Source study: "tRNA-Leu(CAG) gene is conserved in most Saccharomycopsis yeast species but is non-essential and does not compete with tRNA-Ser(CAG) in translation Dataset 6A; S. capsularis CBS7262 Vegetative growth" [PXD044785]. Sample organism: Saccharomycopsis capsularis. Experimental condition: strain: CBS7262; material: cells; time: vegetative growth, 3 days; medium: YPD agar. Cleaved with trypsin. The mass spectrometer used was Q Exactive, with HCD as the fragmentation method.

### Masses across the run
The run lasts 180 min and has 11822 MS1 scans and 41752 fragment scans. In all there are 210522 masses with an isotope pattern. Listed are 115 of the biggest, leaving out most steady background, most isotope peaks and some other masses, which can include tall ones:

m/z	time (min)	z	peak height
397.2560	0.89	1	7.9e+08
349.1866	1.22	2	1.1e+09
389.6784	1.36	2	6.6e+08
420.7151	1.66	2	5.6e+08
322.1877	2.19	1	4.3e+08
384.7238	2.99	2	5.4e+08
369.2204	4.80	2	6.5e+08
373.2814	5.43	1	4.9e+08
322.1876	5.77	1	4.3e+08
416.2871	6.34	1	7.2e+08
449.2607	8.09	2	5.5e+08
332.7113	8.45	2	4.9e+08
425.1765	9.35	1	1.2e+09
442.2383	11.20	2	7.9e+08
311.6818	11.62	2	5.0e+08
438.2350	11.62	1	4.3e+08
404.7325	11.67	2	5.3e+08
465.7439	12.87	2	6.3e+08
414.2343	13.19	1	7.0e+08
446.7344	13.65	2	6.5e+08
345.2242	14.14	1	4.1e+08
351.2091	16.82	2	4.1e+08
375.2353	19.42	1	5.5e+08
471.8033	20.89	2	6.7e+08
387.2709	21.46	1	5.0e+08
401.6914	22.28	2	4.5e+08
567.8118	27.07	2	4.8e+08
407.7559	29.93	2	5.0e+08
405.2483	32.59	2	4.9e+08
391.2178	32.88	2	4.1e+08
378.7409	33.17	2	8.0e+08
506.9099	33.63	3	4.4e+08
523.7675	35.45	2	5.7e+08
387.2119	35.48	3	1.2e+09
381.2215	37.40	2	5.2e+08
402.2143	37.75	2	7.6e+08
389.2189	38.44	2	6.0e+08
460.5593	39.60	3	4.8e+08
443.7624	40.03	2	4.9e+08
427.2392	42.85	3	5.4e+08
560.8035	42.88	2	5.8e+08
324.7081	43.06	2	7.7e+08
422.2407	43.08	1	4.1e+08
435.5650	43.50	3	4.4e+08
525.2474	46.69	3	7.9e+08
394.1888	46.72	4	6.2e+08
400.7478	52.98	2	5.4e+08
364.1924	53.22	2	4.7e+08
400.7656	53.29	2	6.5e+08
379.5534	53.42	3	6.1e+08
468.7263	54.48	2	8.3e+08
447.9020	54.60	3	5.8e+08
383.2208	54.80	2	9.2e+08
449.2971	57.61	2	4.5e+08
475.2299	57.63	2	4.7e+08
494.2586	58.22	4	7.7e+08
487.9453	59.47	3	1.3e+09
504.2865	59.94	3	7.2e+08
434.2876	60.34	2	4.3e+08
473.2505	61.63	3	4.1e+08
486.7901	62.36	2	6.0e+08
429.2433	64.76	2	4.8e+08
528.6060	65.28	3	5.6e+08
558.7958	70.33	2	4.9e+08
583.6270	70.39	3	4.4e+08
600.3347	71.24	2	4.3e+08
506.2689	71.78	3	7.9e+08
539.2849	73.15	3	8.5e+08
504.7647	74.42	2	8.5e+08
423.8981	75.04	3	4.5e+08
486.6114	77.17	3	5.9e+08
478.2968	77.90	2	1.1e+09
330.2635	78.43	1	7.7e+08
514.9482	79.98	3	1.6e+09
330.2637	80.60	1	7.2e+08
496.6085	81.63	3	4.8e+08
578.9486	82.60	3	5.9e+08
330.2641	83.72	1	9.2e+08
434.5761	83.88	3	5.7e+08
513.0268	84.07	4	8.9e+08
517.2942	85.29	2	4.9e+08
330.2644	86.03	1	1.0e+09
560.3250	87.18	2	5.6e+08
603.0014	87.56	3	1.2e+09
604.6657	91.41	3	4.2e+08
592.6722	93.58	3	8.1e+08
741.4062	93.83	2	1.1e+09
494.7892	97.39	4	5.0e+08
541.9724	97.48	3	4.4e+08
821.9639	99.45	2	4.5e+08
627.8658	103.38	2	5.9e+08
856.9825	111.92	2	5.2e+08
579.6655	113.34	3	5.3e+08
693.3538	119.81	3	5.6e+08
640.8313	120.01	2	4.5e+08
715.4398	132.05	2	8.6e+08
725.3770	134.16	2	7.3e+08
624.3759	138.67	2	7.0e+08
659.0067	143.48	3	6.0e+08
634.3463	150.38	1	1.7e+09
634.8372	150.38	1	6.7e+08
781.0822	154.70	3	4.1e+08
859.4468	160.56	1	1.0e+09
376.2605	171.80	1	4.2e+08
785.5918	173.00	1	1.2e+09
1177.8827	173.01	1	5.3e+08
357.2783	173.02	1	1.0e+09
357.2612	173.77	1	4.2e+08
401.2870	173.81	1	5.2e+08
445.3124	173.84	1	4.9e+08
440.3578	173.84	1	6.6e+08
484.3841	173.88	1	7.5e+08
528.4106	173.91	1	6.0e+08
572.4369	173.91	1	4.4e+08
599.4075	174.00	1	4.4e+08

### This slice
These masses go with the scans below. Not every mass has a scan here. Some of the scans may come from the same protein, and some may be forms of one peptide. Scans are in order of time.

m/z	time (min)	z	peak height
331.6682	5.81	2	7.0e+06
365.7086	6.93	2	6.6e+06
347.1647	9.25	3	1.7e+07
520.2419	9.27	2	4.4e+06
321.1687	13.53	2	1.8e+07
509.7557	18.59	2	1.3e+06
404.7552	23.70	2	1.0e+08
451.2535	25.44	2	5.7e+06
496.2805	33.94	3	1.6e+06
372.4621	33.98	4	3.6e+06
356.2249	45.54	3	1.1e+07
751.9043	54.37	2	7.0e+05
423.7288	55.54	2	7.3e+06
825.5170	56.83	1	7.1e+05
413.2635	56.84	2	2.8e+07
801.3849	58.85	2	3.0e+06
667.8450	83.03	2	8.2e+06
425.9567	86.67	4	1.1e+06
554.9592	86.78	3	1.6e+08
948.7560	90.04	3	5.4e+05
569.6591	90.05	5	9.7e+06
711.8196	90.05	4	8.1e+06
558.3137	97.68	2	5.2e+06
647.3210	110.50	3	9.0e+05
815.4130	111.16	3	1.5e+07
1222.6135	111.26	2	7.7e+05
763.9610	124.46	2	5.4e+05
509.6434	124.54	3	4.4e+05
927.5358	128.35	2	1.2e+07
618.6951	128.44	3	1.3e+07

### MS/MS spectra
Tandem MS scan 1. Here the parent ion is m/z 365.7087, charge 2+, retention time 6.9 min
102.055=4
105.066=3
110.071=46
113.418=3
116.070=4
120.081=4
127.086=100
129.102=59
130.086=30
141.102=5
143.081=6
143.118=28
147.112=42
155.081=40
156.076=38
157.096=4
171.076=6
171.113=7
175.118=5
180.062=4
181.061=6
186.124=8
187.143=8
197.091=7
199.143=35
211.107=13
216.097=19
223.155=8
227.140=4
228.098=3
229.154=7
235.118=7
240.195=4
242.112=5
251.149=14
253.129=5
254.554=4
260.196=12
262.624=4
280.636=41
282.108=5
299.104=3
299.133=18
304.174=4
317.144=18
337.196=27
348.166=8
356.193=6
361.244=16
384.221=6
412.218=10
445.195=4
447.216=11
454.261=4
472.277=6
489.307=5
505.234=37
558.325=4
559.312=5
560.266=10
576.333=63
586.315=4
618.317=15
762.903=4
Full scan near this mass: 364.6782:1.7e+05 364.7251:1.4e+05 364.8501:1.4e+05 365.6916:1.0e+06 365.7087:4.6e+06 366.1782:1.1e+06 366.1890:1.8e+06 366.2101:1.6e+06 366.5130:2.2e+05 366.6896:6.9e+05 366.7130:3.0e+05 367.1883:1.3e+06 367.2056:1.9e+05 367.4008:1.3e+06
Candidates, best first:
* GPSQTIK | secure
Source protein: GMP synthase [glutamine-hydrolyzing] (DASC09_029500, A0AAV5QM50, Saccharomycopsis crataegensis)
Peak labels:
  127.086 a2
  576.333 y5
  129.102 y1-H2O
  147.112 y1
  155.081 b2
  130.086 y1-NH3
  337.196 y6 2+
  317.144 internal SQT
  299.133 internal SQT-H2O
  361.244 y3
  260.196 y2
  472.277 y4-NH3
  242.112 b3
  559.312 y5-NH3
  558.325 y5-H2O

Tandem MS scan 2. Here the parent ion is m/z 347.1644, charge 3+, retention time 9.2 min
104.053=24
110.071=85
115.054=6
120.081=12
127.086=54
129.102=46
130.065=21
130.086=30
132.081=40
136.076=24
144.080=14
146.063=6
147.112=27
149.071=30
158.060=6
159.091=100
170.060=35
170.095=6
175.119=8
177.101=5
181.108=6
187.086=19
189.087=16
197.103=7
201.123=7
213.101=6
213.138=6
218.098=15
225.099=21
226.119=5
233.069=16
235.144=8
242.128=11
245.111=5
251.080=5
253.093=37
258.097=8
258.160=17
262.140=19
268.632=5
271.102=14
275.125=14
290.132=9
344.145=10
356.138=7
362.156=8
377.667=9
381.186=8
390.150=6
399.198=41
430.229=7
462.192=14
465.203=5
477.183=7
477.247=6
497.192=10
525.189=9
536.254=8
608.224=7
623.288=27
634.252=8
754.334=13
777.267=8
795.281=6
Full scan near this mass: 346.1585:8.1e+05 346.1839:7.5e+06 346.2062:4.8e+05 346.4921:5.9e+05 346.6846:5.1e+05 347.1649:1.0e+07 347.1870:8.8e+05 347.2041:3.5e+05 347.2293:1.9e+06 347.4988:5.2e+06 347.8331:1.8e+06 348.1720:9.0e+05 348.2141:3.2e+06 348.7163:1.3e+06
Candidates, best first:
* VWMSHHDK | secure
Source protein: GMP synthase [glutamine-hydrolyzing] (DASC09_029500, A0AAV5QM50, Saccharomycopsis crataegensis)
Peak labels:
  159.091 immonium W
  110.071 immonium H
  129.102 y1-H2O
  399.198 y3
  130.086 y1-NH3
  623.288 y5
  147.112 y1
  104.053 immonium M
  262.140 y2
  258.160 a2
  462.192 y7-NH3 2+
  754.334 y6
  344.145 internal SHH-H2O
  377.667 y6 2+
  536.254 y4
  381.186 y3-H2O
  362.156 internal SHH
  477.183 internal SHHD
  356.138 internal MSH
  390.150 internal HHD
  245.111 y2-NH3
  268.632 y4 2+

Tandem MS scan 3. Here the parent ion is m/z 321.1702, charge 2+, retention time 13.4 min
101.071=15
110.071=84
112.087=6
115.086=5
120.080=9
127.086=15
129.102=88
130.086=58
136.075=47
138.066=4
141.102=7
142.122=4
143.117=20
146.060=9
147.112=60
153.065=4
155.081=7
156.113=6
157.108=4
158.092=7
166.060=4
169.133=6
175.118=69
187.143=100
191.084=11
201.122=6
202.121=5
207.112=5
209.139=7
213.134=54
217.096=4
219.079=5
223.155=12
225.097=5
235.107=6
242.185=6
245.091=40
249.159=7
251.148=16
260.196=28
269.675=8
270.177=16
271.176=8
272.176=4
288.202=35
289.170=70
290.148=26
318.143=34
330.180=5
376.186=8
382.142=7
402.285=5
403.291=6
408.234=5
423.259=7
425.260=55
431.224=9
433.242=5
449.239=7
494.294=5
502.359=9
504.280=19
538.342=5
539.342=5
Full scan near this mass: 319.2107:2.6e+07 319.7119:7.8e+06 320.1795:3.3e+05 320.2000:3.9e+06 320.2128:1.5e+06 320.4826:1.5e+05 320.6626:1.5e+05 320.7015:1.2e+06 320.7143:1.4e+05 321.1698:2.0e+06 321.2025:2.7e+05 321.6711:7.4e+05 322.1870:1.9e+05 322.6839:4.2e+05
Candidates, best first: unidentified

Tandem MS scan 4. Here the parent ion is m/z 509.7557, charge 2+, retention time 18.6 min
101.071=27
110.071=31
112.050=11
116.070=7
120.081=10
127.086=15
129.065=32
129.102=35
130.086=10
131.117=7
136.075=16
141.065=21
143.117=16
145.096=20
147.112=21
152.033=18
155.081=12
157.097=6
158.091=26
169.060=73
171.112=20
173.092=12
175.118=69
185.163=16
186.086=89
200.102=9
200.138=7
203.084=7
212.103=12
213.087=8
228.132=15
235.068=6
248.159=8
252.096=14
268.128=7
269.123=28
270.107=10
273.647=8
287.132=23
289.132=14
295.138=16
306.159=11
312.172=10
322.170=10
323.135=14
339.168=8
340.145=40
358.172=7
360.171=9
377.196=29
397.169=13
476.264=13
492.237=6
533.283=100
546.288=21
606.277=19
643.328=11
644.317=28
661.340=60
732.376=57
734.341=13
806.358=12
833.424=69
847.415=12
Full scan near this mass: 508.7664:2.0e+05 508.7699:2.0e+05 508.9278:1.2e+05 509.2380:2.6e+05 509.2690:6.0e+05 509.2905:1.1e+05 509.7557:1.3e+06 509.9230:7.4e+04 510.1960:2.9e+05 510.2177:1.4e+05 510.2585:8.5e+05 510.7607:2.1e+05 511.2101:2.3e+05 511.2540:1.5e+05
Candidates, best first:
* GQTAQGVAMR | secure
Source protein: Eukaryotic translation initiation factor 5B (DASC09_022390, A0AAV5QJK6, Saccharomycopsis crataegensis)
Peak labels:
  533.283 y5
  186.086 b2
  169.060 b2-NH3
  833.424 y8
  175.118 y1
  661.340 y6
  732.376 y7
  129.102 internal GV-CO
  377.196 y3
  269.123 b3-H2O
  644.317 y6-NH3
  101.071 immonium Q
  158.091 a2
  287.132 b3
  171.112 internal VA
  145.096 internal TA-CO
  143.117 internal VA-CO
  228.132 internal GVA
  289.132 y2-NH3
  476.264 y4
  155.081 internal TA-H2O
  173.092 internal TA
  306.159 y2
  270.107 b3-NH3
  200.102 internal AQ
  360.171 y3-NH3
  358.172 b4
  203.084 internal AM
  157.097 internal GV

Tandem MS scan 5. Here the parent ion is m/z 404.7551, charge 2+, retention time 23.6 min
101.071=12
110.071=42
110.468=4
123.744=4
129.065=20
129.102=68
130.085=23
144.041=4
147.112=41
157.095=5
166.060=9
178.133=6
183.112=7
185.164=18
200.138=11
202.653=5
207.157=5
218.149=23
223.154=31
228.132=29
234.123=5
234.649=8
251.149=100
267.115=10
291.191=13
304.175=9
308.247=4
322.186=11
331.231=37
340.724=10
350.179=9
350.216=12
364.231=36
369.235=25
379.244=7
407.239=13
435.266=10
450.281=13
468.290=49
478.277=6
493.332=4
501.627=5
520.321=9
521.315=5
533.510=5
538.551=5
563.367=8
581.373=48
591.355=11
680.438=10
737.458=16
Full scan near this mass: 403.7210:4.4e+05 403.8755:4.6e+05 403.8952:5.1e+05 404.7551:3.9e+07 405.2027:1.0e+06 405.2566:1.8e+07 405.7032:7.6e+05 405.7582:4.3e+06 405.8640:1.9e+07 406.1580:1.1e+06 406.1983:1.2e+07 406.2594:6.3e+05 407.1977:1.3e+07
Candidates, best first:
* AGVIHLAK | secure
Source protein: D-arabinitol 2-dehydrogenase [ribulose-forming] (DASC09_038690, A0AAV5QPE9, Saccharomycopsis crataegensis)
Peak labels:
  251.149 internal IH
  129.102 y1-H2O
  468.290 y4
  581.373 y5
  110.071 immonium H
  147.112 y1
  331.231 y3
  364.231 internal IHL
  223.154 internal IH-CO
  228.132 b3
  369.235 y7 2+
  218.149 y2
  130.085 y1-NH3
  129.065 b2
  737.458 y7
  450.281 y4-H2O
  407.239 internal GVIH
  291.191 y5 2+
  350.216 internal VIH
  101.071 a2
  591.355 b6
  200.138 a3
  322.186 internal HLA
  680.438 y6
  340.724 y6 2+
  435.266 internal IHLA
  563.367 a6
  234.649 y4 2+
  478.277 b5
  157.095 internal GV

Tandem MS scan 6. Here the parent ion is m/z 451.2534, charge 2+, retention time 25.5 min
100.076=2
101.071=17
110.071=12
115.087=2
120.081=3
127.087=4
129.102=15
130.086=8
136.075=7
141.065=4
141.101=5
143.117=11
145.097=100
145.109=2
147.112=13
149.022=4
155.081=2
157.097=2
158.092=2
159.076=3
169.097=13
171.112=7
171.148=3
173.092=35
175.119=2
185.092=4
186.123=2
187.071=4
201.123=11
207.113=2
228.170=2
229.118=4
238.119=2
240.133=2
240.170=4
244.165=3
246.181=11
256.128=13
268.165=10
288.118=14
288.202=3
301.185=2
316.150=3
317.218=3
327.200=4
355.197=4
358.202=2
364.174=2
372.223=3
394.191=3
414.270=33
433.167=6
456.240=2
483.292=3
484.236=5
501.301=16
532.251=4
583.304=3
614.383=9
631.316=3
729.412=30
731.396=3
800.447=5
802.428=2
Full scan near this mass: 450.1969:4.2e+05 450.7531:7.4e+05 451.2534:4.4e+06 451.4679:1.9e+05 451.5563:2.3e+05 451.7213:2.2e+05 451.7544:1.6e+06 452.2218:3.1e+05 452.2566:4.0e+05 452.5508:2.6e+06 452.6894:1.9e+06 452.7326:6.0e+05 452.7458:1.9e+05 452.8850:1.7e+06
Candidates, best first:
* VAVVC(+57.02)AGPK isolated at M+1 | probable
* TAVDTPLGK | outside chance
Source protein: Carbohydrate kinase PfkB domain-containing protein (DASC09_036670, A0AAV5QNF9, Saccharomycopsis crataegensis)
Peak labels for the first candidate:
  129.102 y1-H2O
  147.112 y1
  143.117 a2
  130.086 y1-NH3
  171.112 b2
  355.197 y4-NH3
  532.251 y5
  244.165 y2
  372.223 y4
  631.316 y6
  301.185 y3

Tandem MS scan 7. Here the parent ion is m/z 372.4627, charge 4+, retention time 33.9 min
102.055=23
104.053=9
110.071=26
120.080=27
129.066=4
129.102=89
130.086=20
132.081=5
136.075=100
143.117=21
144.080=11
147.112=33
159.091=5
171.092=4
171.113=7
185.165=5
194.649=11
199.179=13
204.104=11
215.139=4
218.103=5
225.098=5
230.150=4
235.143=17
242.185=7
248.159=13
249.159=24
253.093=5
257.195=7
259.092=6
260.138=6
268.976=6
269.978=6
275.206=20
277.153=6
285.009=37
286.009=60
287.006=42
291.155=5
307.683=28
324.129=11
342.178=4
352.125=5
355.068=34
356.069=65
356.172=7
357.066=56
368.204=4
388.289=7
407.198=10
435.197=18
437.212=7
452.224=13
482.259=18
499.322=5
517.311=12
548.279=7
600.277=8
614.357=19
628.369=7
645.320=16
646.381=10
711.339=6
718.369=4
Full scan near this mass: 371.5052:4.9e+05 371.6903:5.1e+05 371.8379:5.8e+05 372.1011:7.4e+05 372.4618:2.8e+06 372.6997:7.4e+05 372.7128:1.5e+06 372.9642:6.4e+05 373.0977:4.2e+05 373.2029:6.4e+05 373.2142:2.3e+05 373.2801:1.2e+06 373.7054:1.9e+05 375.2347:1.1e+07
Candidates, best first:
* KADHIYIEEIKK | probable
Source protein: GMP synthase [glutamine-hydrolyzing] (DASC09_029500, A0AAV5QM50, Saccharomycopsis crataegensis)
Peak labels:
  136.075 immonium Y
  129.102 y1-H2O
  147.112 y1
  110.071 immonium H
  102.055 immonium E
  275.206 y2
  130.086 y1-NH3
  435.197 b4-NH3
  452.224 b4
  324.129 internal ADH
  194.649 y3 2+
  646.381 y5
  356.172 b6-NH3 2+
  628.369 y5-H2O
  388.289 y3
  437.212 internal ADHI
  548.279 b5-NH3
  257.195 y2-H2O
  711.339 b6-NH3
  218.103 b4-NH3 2+
  499.322 y4-H2O
  368.204 prec-NH3 4+

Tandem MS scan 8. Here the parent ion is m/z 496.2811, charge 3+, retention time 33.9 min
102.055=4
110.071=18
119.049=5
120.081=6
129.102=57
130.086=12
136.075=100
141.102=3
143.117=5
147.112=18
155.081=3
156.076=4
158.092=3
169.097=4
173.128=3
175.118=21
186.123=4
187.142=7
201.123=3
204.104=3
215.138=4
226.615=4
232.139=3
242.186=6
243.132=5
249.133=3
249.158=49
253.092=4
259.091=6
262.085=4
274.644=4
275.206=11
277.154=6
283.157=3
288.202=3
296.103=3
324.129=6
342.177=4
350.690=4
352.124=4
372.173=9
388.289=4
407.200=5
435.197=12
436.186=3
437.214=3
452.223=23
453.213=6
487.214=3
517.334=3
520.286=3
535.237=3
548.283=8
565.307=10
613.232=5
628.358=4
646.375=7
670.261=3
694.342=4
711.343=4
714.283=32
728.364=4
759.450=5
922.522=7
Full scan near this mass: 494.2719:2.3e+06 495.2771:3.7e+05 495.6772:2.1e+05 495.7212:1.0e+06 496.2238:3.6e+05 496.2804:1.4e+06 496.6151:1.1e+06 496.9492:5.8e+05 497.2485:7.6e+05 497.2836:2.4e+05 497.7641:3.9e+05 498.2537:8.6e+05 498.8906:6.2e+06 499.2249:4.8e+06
The same neutral mass as scan 7, in a different charge state and at about the same time. Shared peaks include scan 7's b4, y1, y2, y3 and y5.
Candidates, best first:
* KADHIYIEEIKK | secure
Source protein: GMP synthase [glutamine-hydrolyzing] (DASC09_029500, A0AAV5QM50, Saccharomycopsis crataegensis)
Peak labels:
  136.075 immonium Y
  129.102 y1-H2O
  249.158 internal IY-CO
  452.223 b4
  110.071 immonium H
  147.112 y1
  130.086 y1-NH3
  435.197 b4-NH3
  275.206 y2
  565.307 b5
  372.173 internal IEE
  548.283 b5-NH3
  646.375 y5
  922.522 y7
  259.091 internal EE
  242.186 internal IK
  324.129 internal ADH
  277.154 internal IY
  759.450 y6
  243.132 internal IE
  728.364 b6
  388.289 y3
  215.138 internal IE-CO
  226.615 b4 2+
  711.343 b6-NH3
  102.055 immonium E
  628.358 y5-H2O
  253.092 internal DH
  274.644 b5-NH3 2+
  437.214 internal ADHI
  535.237 internal YIEE
  517.334 y4
  283.157 b5 2+

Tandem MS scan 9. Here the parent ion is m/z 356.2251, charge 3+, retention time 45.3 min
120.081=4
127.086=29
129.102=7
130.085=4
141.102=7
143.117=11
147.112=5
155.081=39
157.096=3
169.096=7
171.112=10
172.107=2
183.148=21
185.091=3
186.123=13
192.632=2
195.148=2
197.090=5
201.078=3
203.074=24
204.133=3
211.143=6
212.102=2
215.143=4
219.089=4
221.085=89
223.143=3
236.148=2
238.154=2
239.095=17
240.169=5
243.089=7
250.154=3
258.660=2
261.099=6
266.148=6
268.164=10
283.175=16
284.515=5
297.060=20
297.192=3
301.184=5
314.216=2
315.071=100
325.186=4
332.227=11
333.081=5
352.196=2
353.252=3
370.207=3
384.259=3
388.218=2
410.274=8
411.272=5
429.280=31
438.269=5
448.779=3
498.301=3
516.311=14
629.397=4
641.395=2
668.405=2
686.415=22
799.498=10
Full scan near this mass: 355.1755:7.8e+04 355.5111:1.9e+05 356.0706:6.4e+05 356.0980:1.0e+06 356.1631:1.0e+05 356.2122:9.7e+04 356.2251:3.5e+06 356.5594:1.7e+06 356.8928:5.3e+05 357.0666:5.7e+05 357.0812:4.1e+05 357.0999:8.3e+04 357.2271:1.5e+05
Candidates, best first:
* IGPLGLSPK(+57.02)K | favoured
Source protein: L15 (DASC09_050750, A0AAV5QS56, Saccharomycopsis crataegensis), if the peptide is right
Peak labels:
  429.280 y3
  686.415 y6
  516.311 y4
  143.117 a2
  332.227 y2
  171.112 b2
  268.164 b3
  799.498 y7
  410.274 a5
  129.102 y1-H2O
  411.272 y3-H2O
  438.269 b5
  240.169 a3
  147.112 y1
  325.186 internal GPLG
  130.085 y1-NH3
  215.143 y3 2+
  629.397 y5
  250.154 b3-H2O
  370.207 internal SPK(+57.02)
  498.301 y4-H2O
  448.779 y8 2+
  258.660 y4 2+
  314.216 y2-H2O
  352.196 internal SPK(+57.02)-H2O
  668.405 y6-H2O

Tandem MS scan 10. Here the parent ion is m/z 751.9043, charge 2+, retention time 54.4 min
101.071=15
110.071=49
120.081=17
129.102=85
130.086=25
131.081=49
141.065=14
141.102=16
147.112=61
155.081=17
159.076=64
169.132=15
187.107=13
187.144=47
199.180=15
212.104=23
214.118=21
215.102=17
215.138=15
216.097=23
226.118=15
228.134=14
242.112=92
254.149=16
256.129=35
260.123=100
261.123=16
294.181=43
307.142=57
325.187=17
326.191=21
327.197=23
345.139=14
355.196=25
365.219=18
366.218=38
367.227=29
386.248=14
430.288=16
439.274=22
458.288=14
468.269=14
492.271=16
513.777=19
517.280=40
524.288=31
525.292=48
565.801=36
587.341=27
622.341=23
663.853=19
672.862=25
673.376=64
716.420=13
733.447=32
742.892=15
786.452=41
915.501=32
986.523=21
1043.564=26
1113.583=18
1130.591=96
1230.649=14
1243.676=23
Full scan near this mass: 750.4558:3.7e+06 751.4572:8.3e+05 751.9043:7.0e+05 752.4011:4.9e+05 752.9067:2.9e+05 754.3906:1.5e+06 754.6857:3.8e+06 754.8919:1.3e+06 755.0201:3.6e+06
Candidates, best first:
* SATLSQEIRPIC(+57.02)K | secure
Source protein: RNA helicase (DASC09_051040, A0AAV5QSS6, Saccharomycopsis crataegensis)
Peak labels:
  260.123 b3
  1130.591 y9
  242.112 b3-H2O
  129.102 y1-H2O
  673.376 y5
  159.076 b2
  147.112 y1
  307.142 y2
  131.081 a2
  187.144 internal TL-CO
  786.452 y6
  517.280 y4
  565.801 y9 2+
  915.501 y7
  1043.564 y8
  355.196 b4-H2O
  672.862 y11 2+
  130.086 y1-NH3
  216.097 internal SQ
  622.341 y10 2+
  1243.676 y10
  986.523 b9
  513.777 y8-NH3 2+
  663.853 y11-H2O 2+
  101.071 immonium Q
  215.138 internal TL
  742.892 prec-H2O 2+
  141.065 b2-H2O
  345.139 internal SQE

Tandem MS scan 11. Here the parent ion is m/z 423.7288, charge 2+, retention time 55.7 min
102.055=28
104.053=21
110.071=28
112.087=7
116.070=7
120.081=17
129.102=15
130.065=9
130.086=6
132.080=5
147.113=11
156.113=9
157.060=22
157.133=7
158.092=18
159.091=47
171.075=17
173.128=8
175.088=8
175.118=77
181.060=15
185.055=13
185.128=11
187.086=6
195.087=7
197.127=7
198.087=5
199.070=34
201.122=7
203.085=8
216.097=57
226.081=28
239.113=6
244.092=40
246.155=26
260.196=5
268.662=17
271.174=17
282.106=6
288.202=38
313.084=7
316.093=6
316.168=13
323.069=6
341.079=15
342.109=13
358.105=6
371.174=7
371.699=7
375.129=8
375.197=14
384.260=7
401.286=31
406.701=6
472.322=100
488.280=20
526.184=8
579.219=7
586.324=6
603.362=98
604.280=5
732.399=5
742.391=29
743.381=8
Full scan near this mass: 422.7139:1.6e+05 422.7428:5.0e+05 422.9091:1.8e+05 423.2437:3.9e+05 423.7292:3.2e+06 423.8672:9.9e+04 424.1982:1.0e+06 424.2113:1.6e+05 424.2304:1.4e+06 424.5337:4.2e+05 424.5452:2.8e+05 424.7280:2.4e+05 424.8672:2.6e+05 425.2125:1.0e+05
Candidates, best first:
* NEMALLR | secure
Source protein: Ubiquinol--cytochrome-c reductase subunit (DASC09_014160, A0AAV5QHD9, Saccharomycopsis crataegensis)
Peak labels:
  472.322 y4
  603.362 y5
  175.118 y1
  216.097 a2
  244.092 b2
  288.202 y2
  401.286 y3
  226.081 b2-H2O
  102.055 immonium E
  104.053 immonium M
  158.092 y1-NH3
  271.174 y2-NH3
  316.168 internal MAL
  185.128 internal AL
  175.088 internal MA-CO
  375.129 b3
  203.085 internal MA
  384.260 y3-NH3
  157.133 internal AL-CO
  112.087 immonium R-NH3
  358.105 b3-NH3
  732.399 y6

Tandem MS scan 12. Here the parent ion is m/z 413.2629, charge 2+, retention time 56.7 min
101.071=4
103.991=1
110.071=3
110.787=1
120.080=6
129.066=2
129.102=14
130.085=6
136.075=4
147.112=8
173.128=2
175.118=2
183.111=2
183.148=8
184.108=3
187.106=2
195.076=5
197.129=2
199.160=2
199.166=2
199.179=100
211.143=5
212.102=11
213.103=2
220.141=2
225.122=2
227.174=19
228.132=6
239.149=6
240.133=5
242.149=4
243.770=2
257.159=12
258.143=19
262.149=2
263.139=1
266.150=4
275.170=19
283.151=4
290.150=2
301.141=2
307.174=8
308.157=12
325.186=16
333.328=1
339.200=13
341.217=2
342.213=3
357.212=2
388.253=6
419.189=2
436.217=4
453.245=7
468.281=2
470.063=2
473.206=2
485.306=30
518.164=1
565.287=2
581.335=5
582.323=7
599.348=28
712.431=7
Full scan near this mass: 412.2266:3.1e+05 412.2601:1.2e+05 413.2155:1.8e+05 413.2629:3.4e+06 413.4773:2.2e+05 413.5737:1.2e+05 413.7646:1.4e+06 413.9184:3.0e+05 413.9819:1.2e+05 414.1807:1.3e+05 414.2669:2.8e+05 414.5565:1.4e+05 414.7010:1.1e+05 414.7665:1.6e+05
Candidates, best first:
* LINPLQK | probable
* IINPIQK | outside chance
Source protein: Long-chain fatty acid-CoA ligase (DASC09_021010, A0AAV5QJC0, Saccharomycopsis crataegensis)
Peak labels for the first candidate:
  199.179 a2
  485.306 y4
  599.348 y5
  275.170 y2
  258.143 y2-NH3
  227.174 b2
  325.186 internal INP
  129.102 y1-H2O
  339.200 internal PLQ
  257.159 y2-H2O
  212.102 internal NP
  183.148 internal PL-CO
  147.112 y1
  712.431 y6
  453.245 internal NPLQ
  582.323 y5-NH3
  228.132 internal IN
  130.085 y1-NH3
  388.253 y3
  211.143 internal PL
  242.149 internal LQ
  101.071 immonium Q
  184.108 internal NP-CO
  468.281 y4-NH3
  341.217 b3

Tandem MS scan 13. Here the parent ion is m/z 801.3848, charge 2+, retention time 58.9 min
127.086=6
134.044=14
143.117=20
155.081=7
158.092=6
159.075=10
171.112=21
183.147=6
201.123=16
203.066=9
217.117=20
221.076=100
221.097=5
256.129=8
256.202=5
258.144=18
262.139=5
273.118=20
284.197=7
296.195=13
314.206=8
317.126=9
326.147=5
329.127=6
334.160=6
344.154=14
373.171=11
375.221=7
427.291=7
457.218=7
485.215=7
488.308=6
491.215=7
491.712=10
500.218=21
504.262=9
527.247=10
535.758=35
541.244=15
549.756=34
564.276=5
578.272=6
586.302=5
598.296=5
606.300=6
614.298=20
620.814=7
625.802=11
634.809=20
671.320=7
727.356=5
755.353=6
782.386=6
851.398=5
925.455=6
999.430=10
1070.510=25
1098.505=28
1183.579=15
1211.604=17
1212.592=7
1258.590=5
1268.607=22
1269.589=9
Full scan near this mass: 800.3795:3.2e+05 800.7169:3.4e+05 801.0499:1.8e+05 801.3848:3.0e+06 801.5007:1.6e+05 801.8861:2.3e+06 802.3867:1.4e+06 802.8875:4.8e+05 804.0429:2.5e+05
Candidates, best first:
* TGNAGGRPAC(+57.02)GVIGLSD | secure
Source protein: Superoxide dismutase [Cu-Zn] (DASC09_023570, A0AAV5QKD6, Saccharomycopsis crataegensis)
Peak labels:
  221.076 y2
  549.756 b12 2+
  1098.505 b12
  1070.510 a12
  1268.607 b14
  500.218 b11 2+
  171.112 internal IG
  634.809 b14 2+
  273.118 b3
  614.298 b7
  143.117 internal IG-CO
  258.144 internal GLS
  201.123 internal LS
  541.244 b12-NH3 2+
  1183.579 y12-H2O
  344.154 b4
  134.044 y1
  625.802 b14-H2O 2+
  373.171 y4-H2O
  999.430 b11
  491.712 b11-NH3 2+
  159.075 b2
  504.262 y5
  317.126 internal C(+57.02)GV
  203.066 y2-H2O
  491.215 b11-H2O 2+
  485.215 internal PAC(+57.02)GV
  284.197 internal IGL
  782.386 b9
  606.300 b13 2+
  334.160 y3
  329.127 internal PAC(+57.02)
  586.302 a7
  564.276 y11-NH3 2+
  598.296 internal PAC(+57.02)GVI
  326.147 b4-H2O

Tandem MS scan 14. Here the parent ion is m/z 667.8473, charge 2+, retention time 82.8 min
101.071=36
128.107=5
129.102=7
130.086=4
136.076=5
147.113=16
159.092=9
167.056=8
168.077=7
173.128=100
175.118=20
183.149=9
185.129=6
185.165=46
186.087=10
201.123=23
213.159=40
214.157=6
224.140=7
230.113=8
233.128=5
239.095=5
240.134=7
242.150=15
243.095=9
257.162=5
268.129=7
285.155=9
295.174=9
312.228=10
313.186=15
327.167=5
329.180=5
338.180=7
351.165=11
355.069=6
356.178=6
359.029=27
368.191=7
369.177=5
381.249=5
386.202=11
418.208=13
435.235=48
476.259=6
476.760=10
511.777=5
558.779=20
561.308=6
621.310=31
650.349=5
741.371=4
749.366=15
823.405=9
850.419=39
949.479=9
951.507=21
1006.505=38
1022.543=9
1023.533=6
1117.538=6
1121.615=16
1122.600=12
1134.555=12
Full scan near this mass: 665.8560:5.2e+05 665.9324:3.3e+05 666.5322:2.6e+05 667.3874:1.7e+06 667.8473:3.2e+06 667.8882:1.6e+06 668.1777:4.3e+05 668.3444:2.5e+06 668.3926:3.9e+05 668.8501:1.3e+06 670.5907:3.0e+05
Candidates, best first: not identified

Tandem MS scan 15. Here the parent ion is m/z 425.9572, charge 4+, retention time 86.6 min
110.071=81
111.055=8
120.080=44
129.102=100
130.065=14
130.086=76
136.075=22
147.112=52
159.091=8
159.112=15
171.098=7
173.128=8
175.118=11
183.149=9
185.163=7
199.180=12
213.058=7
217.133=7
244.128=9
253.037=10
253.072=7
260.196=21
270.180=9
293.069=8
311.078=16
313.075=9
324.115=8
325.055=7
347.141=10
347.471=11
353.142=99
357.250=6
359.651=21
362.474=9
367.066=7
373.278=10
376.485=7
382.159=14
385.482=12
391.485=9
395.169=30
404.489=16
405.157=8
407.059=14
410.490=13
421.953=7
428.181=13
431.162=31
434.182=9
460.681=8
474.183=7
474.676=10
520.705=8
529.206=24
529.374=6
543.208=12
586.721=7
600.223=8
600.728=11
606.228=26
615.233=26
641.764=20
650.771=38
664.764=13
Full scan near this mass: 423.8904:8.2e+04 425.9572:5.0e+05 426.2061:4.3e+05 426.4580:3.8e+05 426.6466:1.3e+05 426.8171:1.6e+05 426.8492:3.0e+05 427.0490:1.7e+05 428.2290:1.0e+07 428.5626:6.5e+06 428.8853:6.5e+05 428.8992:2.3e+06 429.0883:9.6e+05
Candidates, best first:
* NPWPNVDSHSGVLLK and a calcium ion in place of two protons (+37.947 Da), position not fixed by the fragments | uncertain
Source protein: Citrate synthase (DASC09_048470, A0AAV5QSZ0, Saccharomycopsis crataegensis), if the peptide is right
Peak labels:
  129.102 y1-H2O
  110.071 immonium H
  130.086 y1-NH3
  147.112 y1
  615.233 b11 2+
  606.228 b11-H2O 2+
  260.196 y2
  664.764 b12 2+
  543.208 b9 2+
  373.278 y3
  270.180 internal GVL
  244.128 internal SGV
  159.091 immonium W
  586.721 b10 2+
  529.374 y5

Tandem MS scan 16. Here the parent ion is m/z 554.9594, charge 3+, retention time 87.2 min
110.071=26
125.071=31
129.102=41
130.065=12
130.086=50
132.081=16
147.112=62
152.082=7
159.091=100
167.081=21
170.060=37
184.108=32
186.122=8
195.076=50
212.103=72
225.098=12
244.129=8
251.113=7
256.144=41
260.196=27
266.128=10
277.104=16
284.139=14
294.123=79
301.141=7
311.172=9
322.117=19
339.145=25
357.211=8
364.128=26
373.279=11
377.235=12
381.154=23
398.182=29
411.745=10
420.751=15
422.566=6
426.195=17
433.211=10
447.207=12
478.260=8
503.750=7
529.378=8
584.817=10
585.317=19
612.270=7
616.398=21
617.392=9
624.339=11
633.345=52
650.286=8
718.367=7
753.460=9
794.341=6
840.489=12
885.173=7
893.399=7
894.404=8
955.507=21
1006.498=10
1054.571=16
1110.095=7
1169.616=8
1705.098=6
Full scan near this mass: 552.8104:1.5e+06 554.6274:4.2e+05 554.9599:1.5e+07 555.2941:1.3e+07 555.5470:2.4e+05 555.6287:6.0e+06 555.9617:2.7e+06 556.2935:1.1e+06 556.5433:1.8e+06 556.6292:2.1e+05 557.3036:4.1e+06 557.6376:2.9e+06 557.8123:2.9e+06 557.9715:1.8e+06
Candidates, best first:
* NPWPNVDSHSGVLLK | secure
Source protein: Citrate synthase (DASC09_048470, A0AAV5QSZ0, Saccharomycopsis crataegensis)
Peak labels:
  159.091 immonium W
  212.103 b2
  147.112 y1
  633.345 y12 2+
  195.076 b2-NH3
  130.086 y1-NH3
  129.102 y1-H2O
  256.144 internal PW-CO
  184.108 a2
  398.182 b3
  260.196 y2
  110.071 immonium H
  381.154 b3-NH3
  955.507 y9
  616.398 y6
  426.195 internal PNVD
  1054.571 y10
  420.751 y8 2+
  284.139 internal PW
  377.235 y7 2+
  840.489 y8
  225.098 internal SH
  373.279 y3
  624.339 y12-H2O 2+
  584.817 y11 2+
  411.745 y8-H2O 2+
  311.172 internal PNV
  753.460 y7
  357.211 internal SGVL
  650.286 internal PNVDSH
  244.129 internal SGV
  478.260 y9 2+
  529.378 y5
  422.566 y12 3+

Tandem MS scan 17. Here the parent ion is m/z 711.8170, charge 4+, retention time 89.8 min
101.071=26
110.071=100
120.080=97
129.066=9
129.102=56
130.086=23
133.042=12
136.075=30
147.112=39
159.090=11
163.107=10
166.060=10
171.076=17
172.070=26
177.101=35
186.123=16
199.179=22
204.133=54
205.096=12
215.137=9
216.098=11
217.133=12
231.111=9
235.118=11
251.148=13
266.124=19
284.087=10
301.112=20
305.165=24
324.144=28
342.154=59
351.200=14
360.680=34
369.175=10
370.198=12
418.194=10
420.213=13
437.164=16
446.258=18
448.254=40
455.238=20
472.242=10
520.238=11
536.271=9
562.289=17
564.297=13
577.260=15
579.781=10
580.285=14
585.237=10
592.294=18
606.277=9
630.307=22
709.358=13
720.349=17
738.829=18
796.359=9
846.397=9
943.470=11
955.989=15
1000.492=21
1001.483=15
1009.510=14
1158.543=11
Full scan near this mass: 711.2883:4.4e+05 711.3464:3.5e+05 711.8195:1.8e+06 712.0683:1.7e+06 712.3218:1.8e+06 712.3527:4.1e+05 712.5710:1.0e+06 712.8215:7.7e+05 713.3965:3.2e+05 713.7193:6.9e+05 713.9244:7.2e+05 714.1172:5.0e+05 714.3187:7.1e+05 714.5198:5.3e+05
Candidates, best first:
* GFHIHQFGDNTNGC(+57.02)TSAGPHFNPFGK | probable
Source protein: Superoxide dismutase [Cu-Zn] (DASC09_023570, A0AAV5QKD6, Saccharomycopsis crataegensis)
Peak labels:
  110.071 immonium H
  120.080 immonium F
  342.154 b3
  129.102 y1-H2O
  204.133 y2
  448.254 y4
  147.112 y1
  177.101 a2
  360.680 b6 2+
  324.144 b3-H2O
  172.070 internal NG
  101.071 immonium Q
  130.086 y1-NH3
  630.307 y12 2+
  1000.492 y9
  455.238 b4
  266.124 internal HQ
  738.829 y14 2+
  592.294 b5
  562.289 y5
  720.349 b6
  186.123 y2-H2O
  577.260 b10 2+
  351.200 y3
  580.285 y11 2+ iso1
  709.358 y6
  564.297 a5
  251.148 internal HI
  133.042 immonium C(cam)
  205.096 b2
  1158.543 y11
  235.118 internal PH
  520.238 b9 2+
  216.098 internal NT
  943.470 y8
  579.781 y11 2+
  472.242 y8 2+
  536.271 y10 2+
  129.066 internal AG

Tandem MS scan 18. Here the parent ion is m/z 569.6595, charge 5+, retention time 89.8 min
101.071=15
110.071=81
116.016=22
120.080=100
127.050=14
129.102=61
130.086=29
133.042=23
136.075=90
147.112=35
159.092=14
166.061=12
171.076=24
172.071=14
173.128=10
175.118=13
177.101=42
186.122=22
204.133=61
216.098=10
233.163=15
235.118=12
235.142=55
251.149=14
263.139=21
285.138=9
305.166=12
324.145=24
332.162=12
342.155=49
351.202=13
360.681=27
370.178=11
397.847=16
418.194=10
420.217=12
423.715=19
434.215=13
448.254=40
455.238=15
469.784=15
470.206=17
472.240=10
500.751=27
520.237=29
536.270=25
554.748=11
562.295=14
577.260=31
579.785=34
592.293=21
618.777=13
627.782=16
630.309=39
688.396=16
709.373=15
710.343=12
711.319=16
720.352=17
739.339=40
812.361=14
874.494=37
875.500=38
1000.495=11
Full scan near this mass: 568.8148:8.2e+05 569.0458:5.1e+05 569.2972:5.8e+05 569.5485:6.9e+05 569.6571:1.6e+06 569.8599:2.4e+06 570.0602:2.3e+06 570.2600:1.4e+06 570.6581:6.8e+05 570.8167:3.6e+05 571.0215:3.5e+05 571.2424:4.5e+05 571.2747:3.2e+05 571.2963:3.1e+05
The same neutral mass as scan 17, in a different charge state and at about the same time. Shared peaks include that scan's y3, y4, y5, y8 2+, y9, y10 2+, y11 2+ and y12 2+.
Candidates, best first:
* GFHIHQFGDNTNGC(+57.02)TSAGPHFNPFGK | secure
Source protein: Superoxide dismutase [Cu-Zn] (DASC09_023570, A0AAV5QKD6, Saccharomycopsis crataegensis)
Peak labels:
  120.080 immonium F
  110.071 immonium H
  129.102 y1-H2O
  204.133 y2
  342.155 b3
  177.101 a2
  448.254 y4
  630.309 y12 2+
  147.112 y1
  579.785 y11 2+
  577.260 b10 2+
  130.086 y1-NH3
  520.237 b9 2+
  360.681 b6 2+
  500.751 y9 2+
  536.270 y10 2+
  324.145 b3-H2O
  133.042 immonium C(cam)
  186.122 y2-H2O
  592.293 b5
  423.715 y7 2+
  720.352 b6
  627.782 b11 2+
  455.238 b4
  101.071 immonium Q
  251.149 internal HI
  172.071 internal NG
  562.295 y5
  618.777 b11-H2O 2+
  351.202 y3
  434.215 b7 2+
  235.118 internal PH
  1000.495 y9
  472.240 y8 2+
  216.098 internal NT

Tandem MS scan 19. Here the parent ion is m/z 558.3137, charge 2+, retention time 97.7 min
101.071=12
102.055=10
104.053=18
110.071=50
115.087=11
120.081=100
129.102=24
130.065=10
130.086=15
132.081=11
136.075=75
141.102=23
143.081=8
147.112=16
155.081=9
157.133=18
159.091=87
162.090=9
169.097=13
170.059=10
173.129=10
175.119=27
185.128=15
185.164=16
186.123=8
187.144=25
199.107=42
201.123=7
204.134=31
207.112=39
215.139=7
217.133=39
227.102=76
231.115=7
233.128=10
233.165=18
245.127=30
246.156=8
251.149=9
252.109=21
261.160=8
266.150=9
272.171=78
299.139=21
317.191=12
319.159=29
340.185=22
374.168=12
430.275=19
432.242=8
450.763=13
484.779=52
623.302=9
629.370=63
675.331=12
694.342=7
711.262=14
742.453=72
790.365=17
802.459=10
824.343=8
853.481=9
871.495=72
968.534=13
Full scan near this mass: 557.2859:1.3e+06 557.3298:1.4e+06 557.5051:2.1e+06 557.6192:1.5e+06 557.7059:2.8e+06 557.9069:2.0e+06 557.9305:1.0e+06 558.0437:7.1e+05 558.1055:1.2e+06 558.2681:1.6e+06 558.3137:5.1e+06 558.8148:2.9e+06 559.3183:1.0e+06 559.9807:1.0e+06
Candidates, best first:
* FPELAQIAAR | secure
Source protein: Hydrolase (DASC09_048060, A0AAV5QRY2, Saccharomycopsis crataegensis)
Peak labels:
  120.081 immonium F
  742.453 y7
  871.495 y8
  629.370 y6
  484.779 y9 2+
  217.133 a2
  245.127 b2
  175.119 y1
  340.185 internal PEL
  430.275 y4
  317.191 y3
  374.168 b3
  101.071 immonium Q
  102.055 immonium E
  853.481 y8-H2O
  246.156 y2

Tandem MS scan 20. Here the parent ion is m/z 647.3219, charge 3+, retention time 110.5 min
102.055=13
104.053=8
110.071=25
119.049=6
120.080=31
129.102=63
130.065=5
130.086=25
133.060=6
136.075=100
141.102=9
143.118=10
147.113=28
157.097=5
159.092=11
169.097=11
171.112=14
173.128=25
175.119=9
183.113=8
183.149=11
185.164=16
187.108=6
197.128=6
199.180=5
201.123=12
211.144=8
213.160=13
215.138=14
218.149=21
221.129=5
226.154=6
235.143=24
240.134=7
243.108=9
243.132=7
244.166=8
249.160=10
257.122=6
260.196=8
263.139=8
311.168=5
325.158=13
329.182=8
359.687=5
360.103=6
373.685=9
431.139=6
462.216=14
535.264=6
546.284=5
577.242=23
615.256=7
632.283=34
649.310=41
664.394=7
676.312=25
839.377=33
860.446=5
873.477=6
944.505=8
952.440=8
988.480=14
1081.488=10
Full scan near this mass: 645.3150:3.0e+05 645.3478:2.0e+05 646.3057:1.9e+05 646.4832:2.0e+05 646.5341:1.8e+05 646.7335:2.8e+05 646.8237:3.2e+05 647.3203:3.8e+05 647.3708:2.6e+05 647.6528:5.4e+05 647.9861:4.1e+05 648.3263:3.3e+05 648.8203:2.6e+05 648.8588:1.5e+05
Candidates, best first:
* KFMQNPLEIYVDDEAK | secure
Source protein: RNA helicase (DASC09_051040, A0AAV5QSS6, Saccharomycopsis crataegensis)
Peak labels:
  136.075 immonium Y
  129.102 y1-H2O
  649.310 b5
  632.283 b5-NH3
  839.377 y7
  120.080 immonium F
  147.113 y1
  676.312 y6
  130.086 y1-NH3
  235.143 internal YV-CO
  577.242 y5
  218.149 y2
  462.216 y4
  215.138 internal LE-CO
  988.480 b8
  102.055 immonium E
  325.158 b5 2+
  201.123 y2-NH3
  183.149 internal PL-CO
  1081.488 y9
  243.108 internal QN
  373.685 b6 2+
  263.139 internal YV
  211.144 internal PL
  329.182 y3-H2O
  104.053 immonium M
  952.440 y8
  243.132 internal LE
  535.264 b4
  431.139 internal DDEA
  360.103 internal DDE

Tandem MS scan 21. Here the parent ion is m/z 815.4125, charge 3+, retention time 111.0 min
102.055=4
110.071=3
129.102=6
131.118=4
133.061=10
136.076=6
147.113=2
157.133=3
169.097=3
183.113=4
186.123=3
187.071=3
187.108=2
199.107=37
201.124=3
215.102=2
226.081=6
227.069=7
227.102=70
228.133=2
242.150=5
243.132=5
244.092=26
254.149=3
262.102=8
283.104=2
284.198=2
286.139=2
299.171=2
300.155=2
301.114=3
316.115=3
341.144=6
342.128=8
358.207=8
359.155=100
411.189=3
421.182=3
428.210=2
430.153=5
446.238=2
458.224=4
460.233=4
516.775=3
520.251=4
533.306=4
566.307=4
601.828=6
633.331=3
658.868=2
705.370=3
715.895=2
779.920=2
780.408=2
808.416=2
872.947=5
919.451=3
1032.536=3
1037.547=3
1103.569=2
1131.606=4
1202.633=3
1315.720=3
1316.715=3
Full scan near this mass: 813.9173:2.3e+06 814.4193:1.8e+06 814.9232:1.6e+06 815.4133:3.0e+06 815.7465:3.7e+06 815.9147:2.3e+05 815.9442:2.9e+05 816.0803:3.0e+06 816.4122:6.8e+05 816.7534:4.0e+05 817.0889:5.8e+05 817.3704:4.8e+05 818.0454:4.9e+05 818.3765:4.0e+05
Candidates, best first:
* VDGKPAHDVIVAINEGEIEVPEN | secure
Source protein: L15 (DASC09_050750, A0AAV5QS56, Saccharomycopsis crataegensis)
Peak labels:
  359.155 y3
  227.102 internal PE
  199.107 internal PE-CO
  244.092 y2-H2O
  133.061 y1
  342.128 y3-NH3
  262.102 y2
  341.144 y3-H2O
  601.828 b12 2+
  243.132 internal EI
  872.947 b17 2+
  430.153 internal NEGE
  458.224 y4
  460.233 b9 2+
  566.307 b11 2+
  102.055 immonium E
  520.251 internal PAHDV
  1131.606 b11
  186.123 internal GK
  1316.715 b13 iso1
  516.775 b10 2+
  1315.720 b13
  301.114 internal NEG
  1032.536 b10
  633.331 internal PAHDVI
  1202.633 b12
  110.071 immonium H
  187.071 internal EG
  919.451 b9
  705.370 b7
  169.097 internal PA
  421.182 internal PAHD
  316.115 internal EGE
  187.108 a2
  300.155 internal GEI
  808.416 b16 2+
  779.920 b15 2+
  299.171 internal AIN
  284.198 internal IVA
  215.102 b2
  283.104 internal NEG-H2O
  428.210 internal AINE
  228.133 internal IN

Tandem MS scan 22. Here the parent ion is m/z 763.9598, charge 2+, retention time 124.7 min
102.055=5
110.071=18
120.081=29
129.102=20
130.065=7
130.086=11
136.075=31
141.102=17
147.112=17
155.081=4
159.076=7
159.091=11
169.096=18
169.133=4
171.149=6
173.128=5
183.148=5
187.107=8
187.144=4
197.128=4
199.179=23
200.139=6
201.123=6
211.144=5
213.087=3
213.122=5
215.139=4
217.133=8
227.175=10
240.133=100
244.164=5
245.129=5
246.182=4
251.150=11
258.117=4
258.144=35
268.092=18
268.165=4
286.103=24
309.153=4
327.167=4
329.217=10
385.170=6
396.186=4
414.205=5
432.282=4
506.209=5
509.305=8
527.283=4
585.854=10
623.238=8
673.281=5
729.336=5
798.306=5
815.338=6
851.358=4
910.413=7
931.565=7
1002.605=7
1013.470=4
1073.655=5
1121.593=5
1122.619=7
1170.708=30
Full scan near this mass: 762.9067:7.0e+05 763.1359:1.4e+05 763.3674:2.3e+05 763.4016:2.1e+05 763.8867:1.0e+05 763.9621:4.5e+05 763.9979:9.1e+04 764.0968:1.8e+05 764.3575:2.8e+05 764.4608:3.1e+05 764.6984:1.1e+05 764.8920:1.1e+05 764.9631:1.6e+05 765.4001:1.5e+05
Candidates, best first:
* ASVVPAASSLVITALK | secure
Source protein: L15 (DASC09_050750, A0AAV5QS56, Saccharomycopsis crataegensis)
Peak labels:
  240.133 b3-H2O
  258.144 b3
  1170.708 y12
  129.102 y1-H2O
  147.112 y1
  130.086 y1-NH3
  585.854 y12 2+
  1002.605 y10
  931.565 y9
  159.076 b2
  1073.655 y11
  327.167 internal PAAS
  268.165 internal VPA
  527.283 internal PAASSL
  432.282 y4

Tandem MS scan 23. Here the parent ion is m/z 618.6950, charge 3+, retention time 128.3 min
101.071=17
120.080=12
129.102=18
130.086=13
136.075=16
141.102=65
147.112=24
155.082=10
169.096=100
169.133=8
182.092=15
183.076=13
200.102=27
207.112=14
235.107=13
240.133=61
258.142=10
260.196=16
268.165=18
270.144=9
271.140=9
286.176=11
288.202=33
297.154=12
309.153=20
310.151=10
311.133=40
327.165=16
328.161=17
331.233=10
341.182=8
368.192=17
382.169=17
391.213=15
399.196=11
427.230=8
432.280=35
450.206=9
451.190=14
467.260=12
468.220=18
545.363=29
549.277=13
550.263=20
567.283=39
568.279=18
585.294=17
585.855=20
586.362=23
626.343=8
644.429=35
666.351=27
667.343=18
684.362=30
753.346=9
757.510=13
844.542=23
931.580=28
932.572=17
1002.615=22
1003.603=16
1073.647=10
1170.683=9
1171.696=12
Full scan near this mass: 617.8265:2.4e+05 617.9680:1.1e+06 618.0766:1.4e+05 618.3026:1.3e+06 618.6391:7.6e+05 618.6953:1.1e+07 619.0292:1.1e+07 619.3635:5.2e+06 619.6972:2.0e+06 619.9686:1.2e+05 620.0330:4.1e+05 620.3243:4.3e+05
Compared with scan 22, the neutral mass is about 327.16 Da heavier. Shared peaks include scan 22's y1, y4, y9, y10, y11 and y12 2+. Moved by the same mass: that scan's b3 to 585.294 (b6 here).
Candidates, best first:
* QAQASVVPAASSLVITALK | secure
Source protein: L15 (DASC09_050750, A0AAV5QS56, Saccharomycopsis crataegensis)
Peak labels:
  169.096 internal PA
  141.102 internal PA-CO
  240.133 internal PAA
  311.133 b3-NH3
  567.283 b6-H2O
  644.429 y6
  432.280 y4
  684.362 b7
  545.363 y5
  931.580 y9
  666.351 b7-H2O
  200.102 b2
  147.112 y1
  586.362 y12 2+ iso1
  844.542 y8
  1002.615 y10
  585.855 y12 2+
  268.165 internal VPA
  468.220 b5-H2O
  667.343 b7-NH3
  129.102 y1-H2O
  101.071 a1
  328.161 b3
  382.169 b4-NH3
  585.294 b6
  260.196 y2
  327.165 internal PAAS
  182.092 b2-H2O
  130.086 y1-NH3
  183.076 b2-NH3
  757.510 y7
  399.196 b4
  286.176 internal SVV
  310.151 b3-H2O
  1073.647 y11
  258.142 internal ASV
  331.233 y3
  271.140 internal AQA

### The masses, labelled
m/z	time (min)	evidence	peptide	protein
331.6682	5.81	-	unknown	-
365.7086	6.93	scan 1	GPSQTIK	GMP synthase [glutamine-hydrolyzing] (A0AAV5QM50)
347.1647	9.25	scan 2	VWMSHHDK	GMP synthase [glutamine-hydrolyzing] (A0AAV5QM50)
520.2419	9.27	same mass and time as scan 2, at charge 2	VWMSHHDK	GMP synthase [glutamine-hydrolyzing] (A0AAV5QM50)
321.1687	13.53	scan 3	unknown	-
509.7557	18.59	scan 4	GQTAQGVAMR	Eukaryotic translation initiation factor 5B (A0AAV5QJK6)
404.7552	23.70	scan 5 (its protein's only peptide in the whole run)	AGVIHLAK	D-arabinitol 2-dehydrogenase [ribulose-forming] (A0AAV5QPE9) (rests on one peptide)
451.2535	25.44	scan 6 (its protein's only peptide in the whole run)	VAVVC(+57.02)AGPK isolated at M+1	Carbohydrate kinase PfkB domain-containing protein (A0AAV5QNF9) (rests on one peptide)
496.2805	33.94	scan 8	KADHIYIEEIKK	GMP synthase [glutamine-hydrolyzing] (A0AAV5QM50)
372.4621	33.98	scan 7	KADHIYIEEIKK	GMP synthase [glutamine-hydrolyzing] (A0AAV5QM50)
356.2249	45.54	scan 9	IGPLGLSPK(+57.02)K (uncertain)	L15 (A0AAV5QS56), if the peptide is right
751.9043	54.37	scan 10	SATLSQEIRPIC(+57.02)K	RNA helicase (A0AAV5QSS6)
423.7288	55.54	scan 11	NEMALLR	Ubiquinol--cytochrome-c reductase subunit (A0AAV5QHD9)
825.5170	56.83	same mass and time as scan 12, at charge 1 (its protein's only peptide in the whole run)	LINPLQK	Long-chain fatty acid-CoA ligase (A0AAV5QJC0) (rests on one peptide)
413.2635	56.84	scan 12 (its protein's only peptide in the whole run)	LINPLQK	Long-chain fatty acid-CoA ligase (A0AAV5QJC0) (rests on one peptide)
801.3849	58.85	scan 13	TGNAGGRPAC(+57.02)GVIGLSD	Superoxide dismutase [Cu-Zn] (A0AAV5QKD6)
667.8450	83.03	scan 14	unknown	-
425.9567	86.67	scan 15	NPWPNVDSHSGVLLK, carrying a calcium ion in place of two protons (+37.947 Da) at an undetermined site (only a guess)	Citrate synthase (A0AAV5QSZ0), if the peptide is right
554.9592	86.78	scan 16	NPWPNVDSHSGVLLK	Citrate synthase (A0AAV5QSZ0)
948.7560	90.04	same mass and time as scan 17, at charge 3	GFHIHQFGDNTNGC(+57.02)TSAGPHFNPFGK	Superoxide dismutase [Cu-Zn] (A0AAV5QKD6)
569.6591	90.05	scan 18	GFHIHQFGDNTNGC(+57.02)TSAGPHFNPFGK	Superoxide dismutase [Cu-Zn] (A0AAV5QKD6)
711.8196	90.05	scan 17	GFHIHQFGDNTNGC(+57.02)TSAGPHFNPFGK	Superoxide dismutase [Cu-Zn] (A0AAV5QKD6)
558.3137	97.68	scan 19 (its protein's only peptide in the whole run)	FPELAQIAAR	Hydrolase (A0AAV5QRY2) (rests on one peptide)
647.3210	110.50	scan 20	KFMQNPLEIYVDDEAK	RNA helicase (A0AAV5QSS6)
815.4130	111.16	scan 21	VDGKPAHDVIVAINEGEIEVPEN	L15 (A0AAV5QS56)
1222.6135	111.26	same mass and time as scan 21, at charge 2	VDGKPAHDVIVAINEGEIEVPEN	L15 (A0AAV5QS56)
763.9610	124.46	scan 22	ASVVPAASSLVITALK	L15 (A0AAV5QS56)
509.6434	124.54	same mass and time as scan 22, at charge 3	ASVVPAASSLVITALK	L15 (A0AAV5QS56)
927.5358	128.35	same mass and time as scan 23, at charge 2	QAQASVVPAASSLVITALK	L15 (A0AAV5QS56)
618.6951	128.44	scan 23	QAQASVVPAASSLVITALK	L15 (A0AAV5QS56)

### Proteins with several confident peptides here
- Scans 1, 2, 7 and 8: 3 peptides of GMP synthase [glutamine-hydrolyzing] (DASC09_029500, A0AAV5QM50, Saccharomycopsis crataegensis). These scans cover residues 134-141, 351-357 and 427-438 of its 526 residues.
- Scans 10 and 20: 2 peptides of RNA helicase (DASC09_051040, A0AAV5QSS6, Saccharomycopsis crataegensis). These scans cover residues 235-263 of its 434 residues.
- Scans 13, 17 and 18: 2 peptides of Superoxide dismutase [Cu-Zn] (DASC09_023570, A0AAV5QKD6, Saccharomycopsis crataegensis). These scans cover residues 45-70 and 138-154 of its 154 residues.
- Scans 21, 22 and 23: 3 peptides of L15 (DASC09_050750, A0AAV5QS56, Saccharomycopsis crataegensis). These scans cover residues 68-86 and 143-165 of its 165 residues. Scan 9 may belong here too.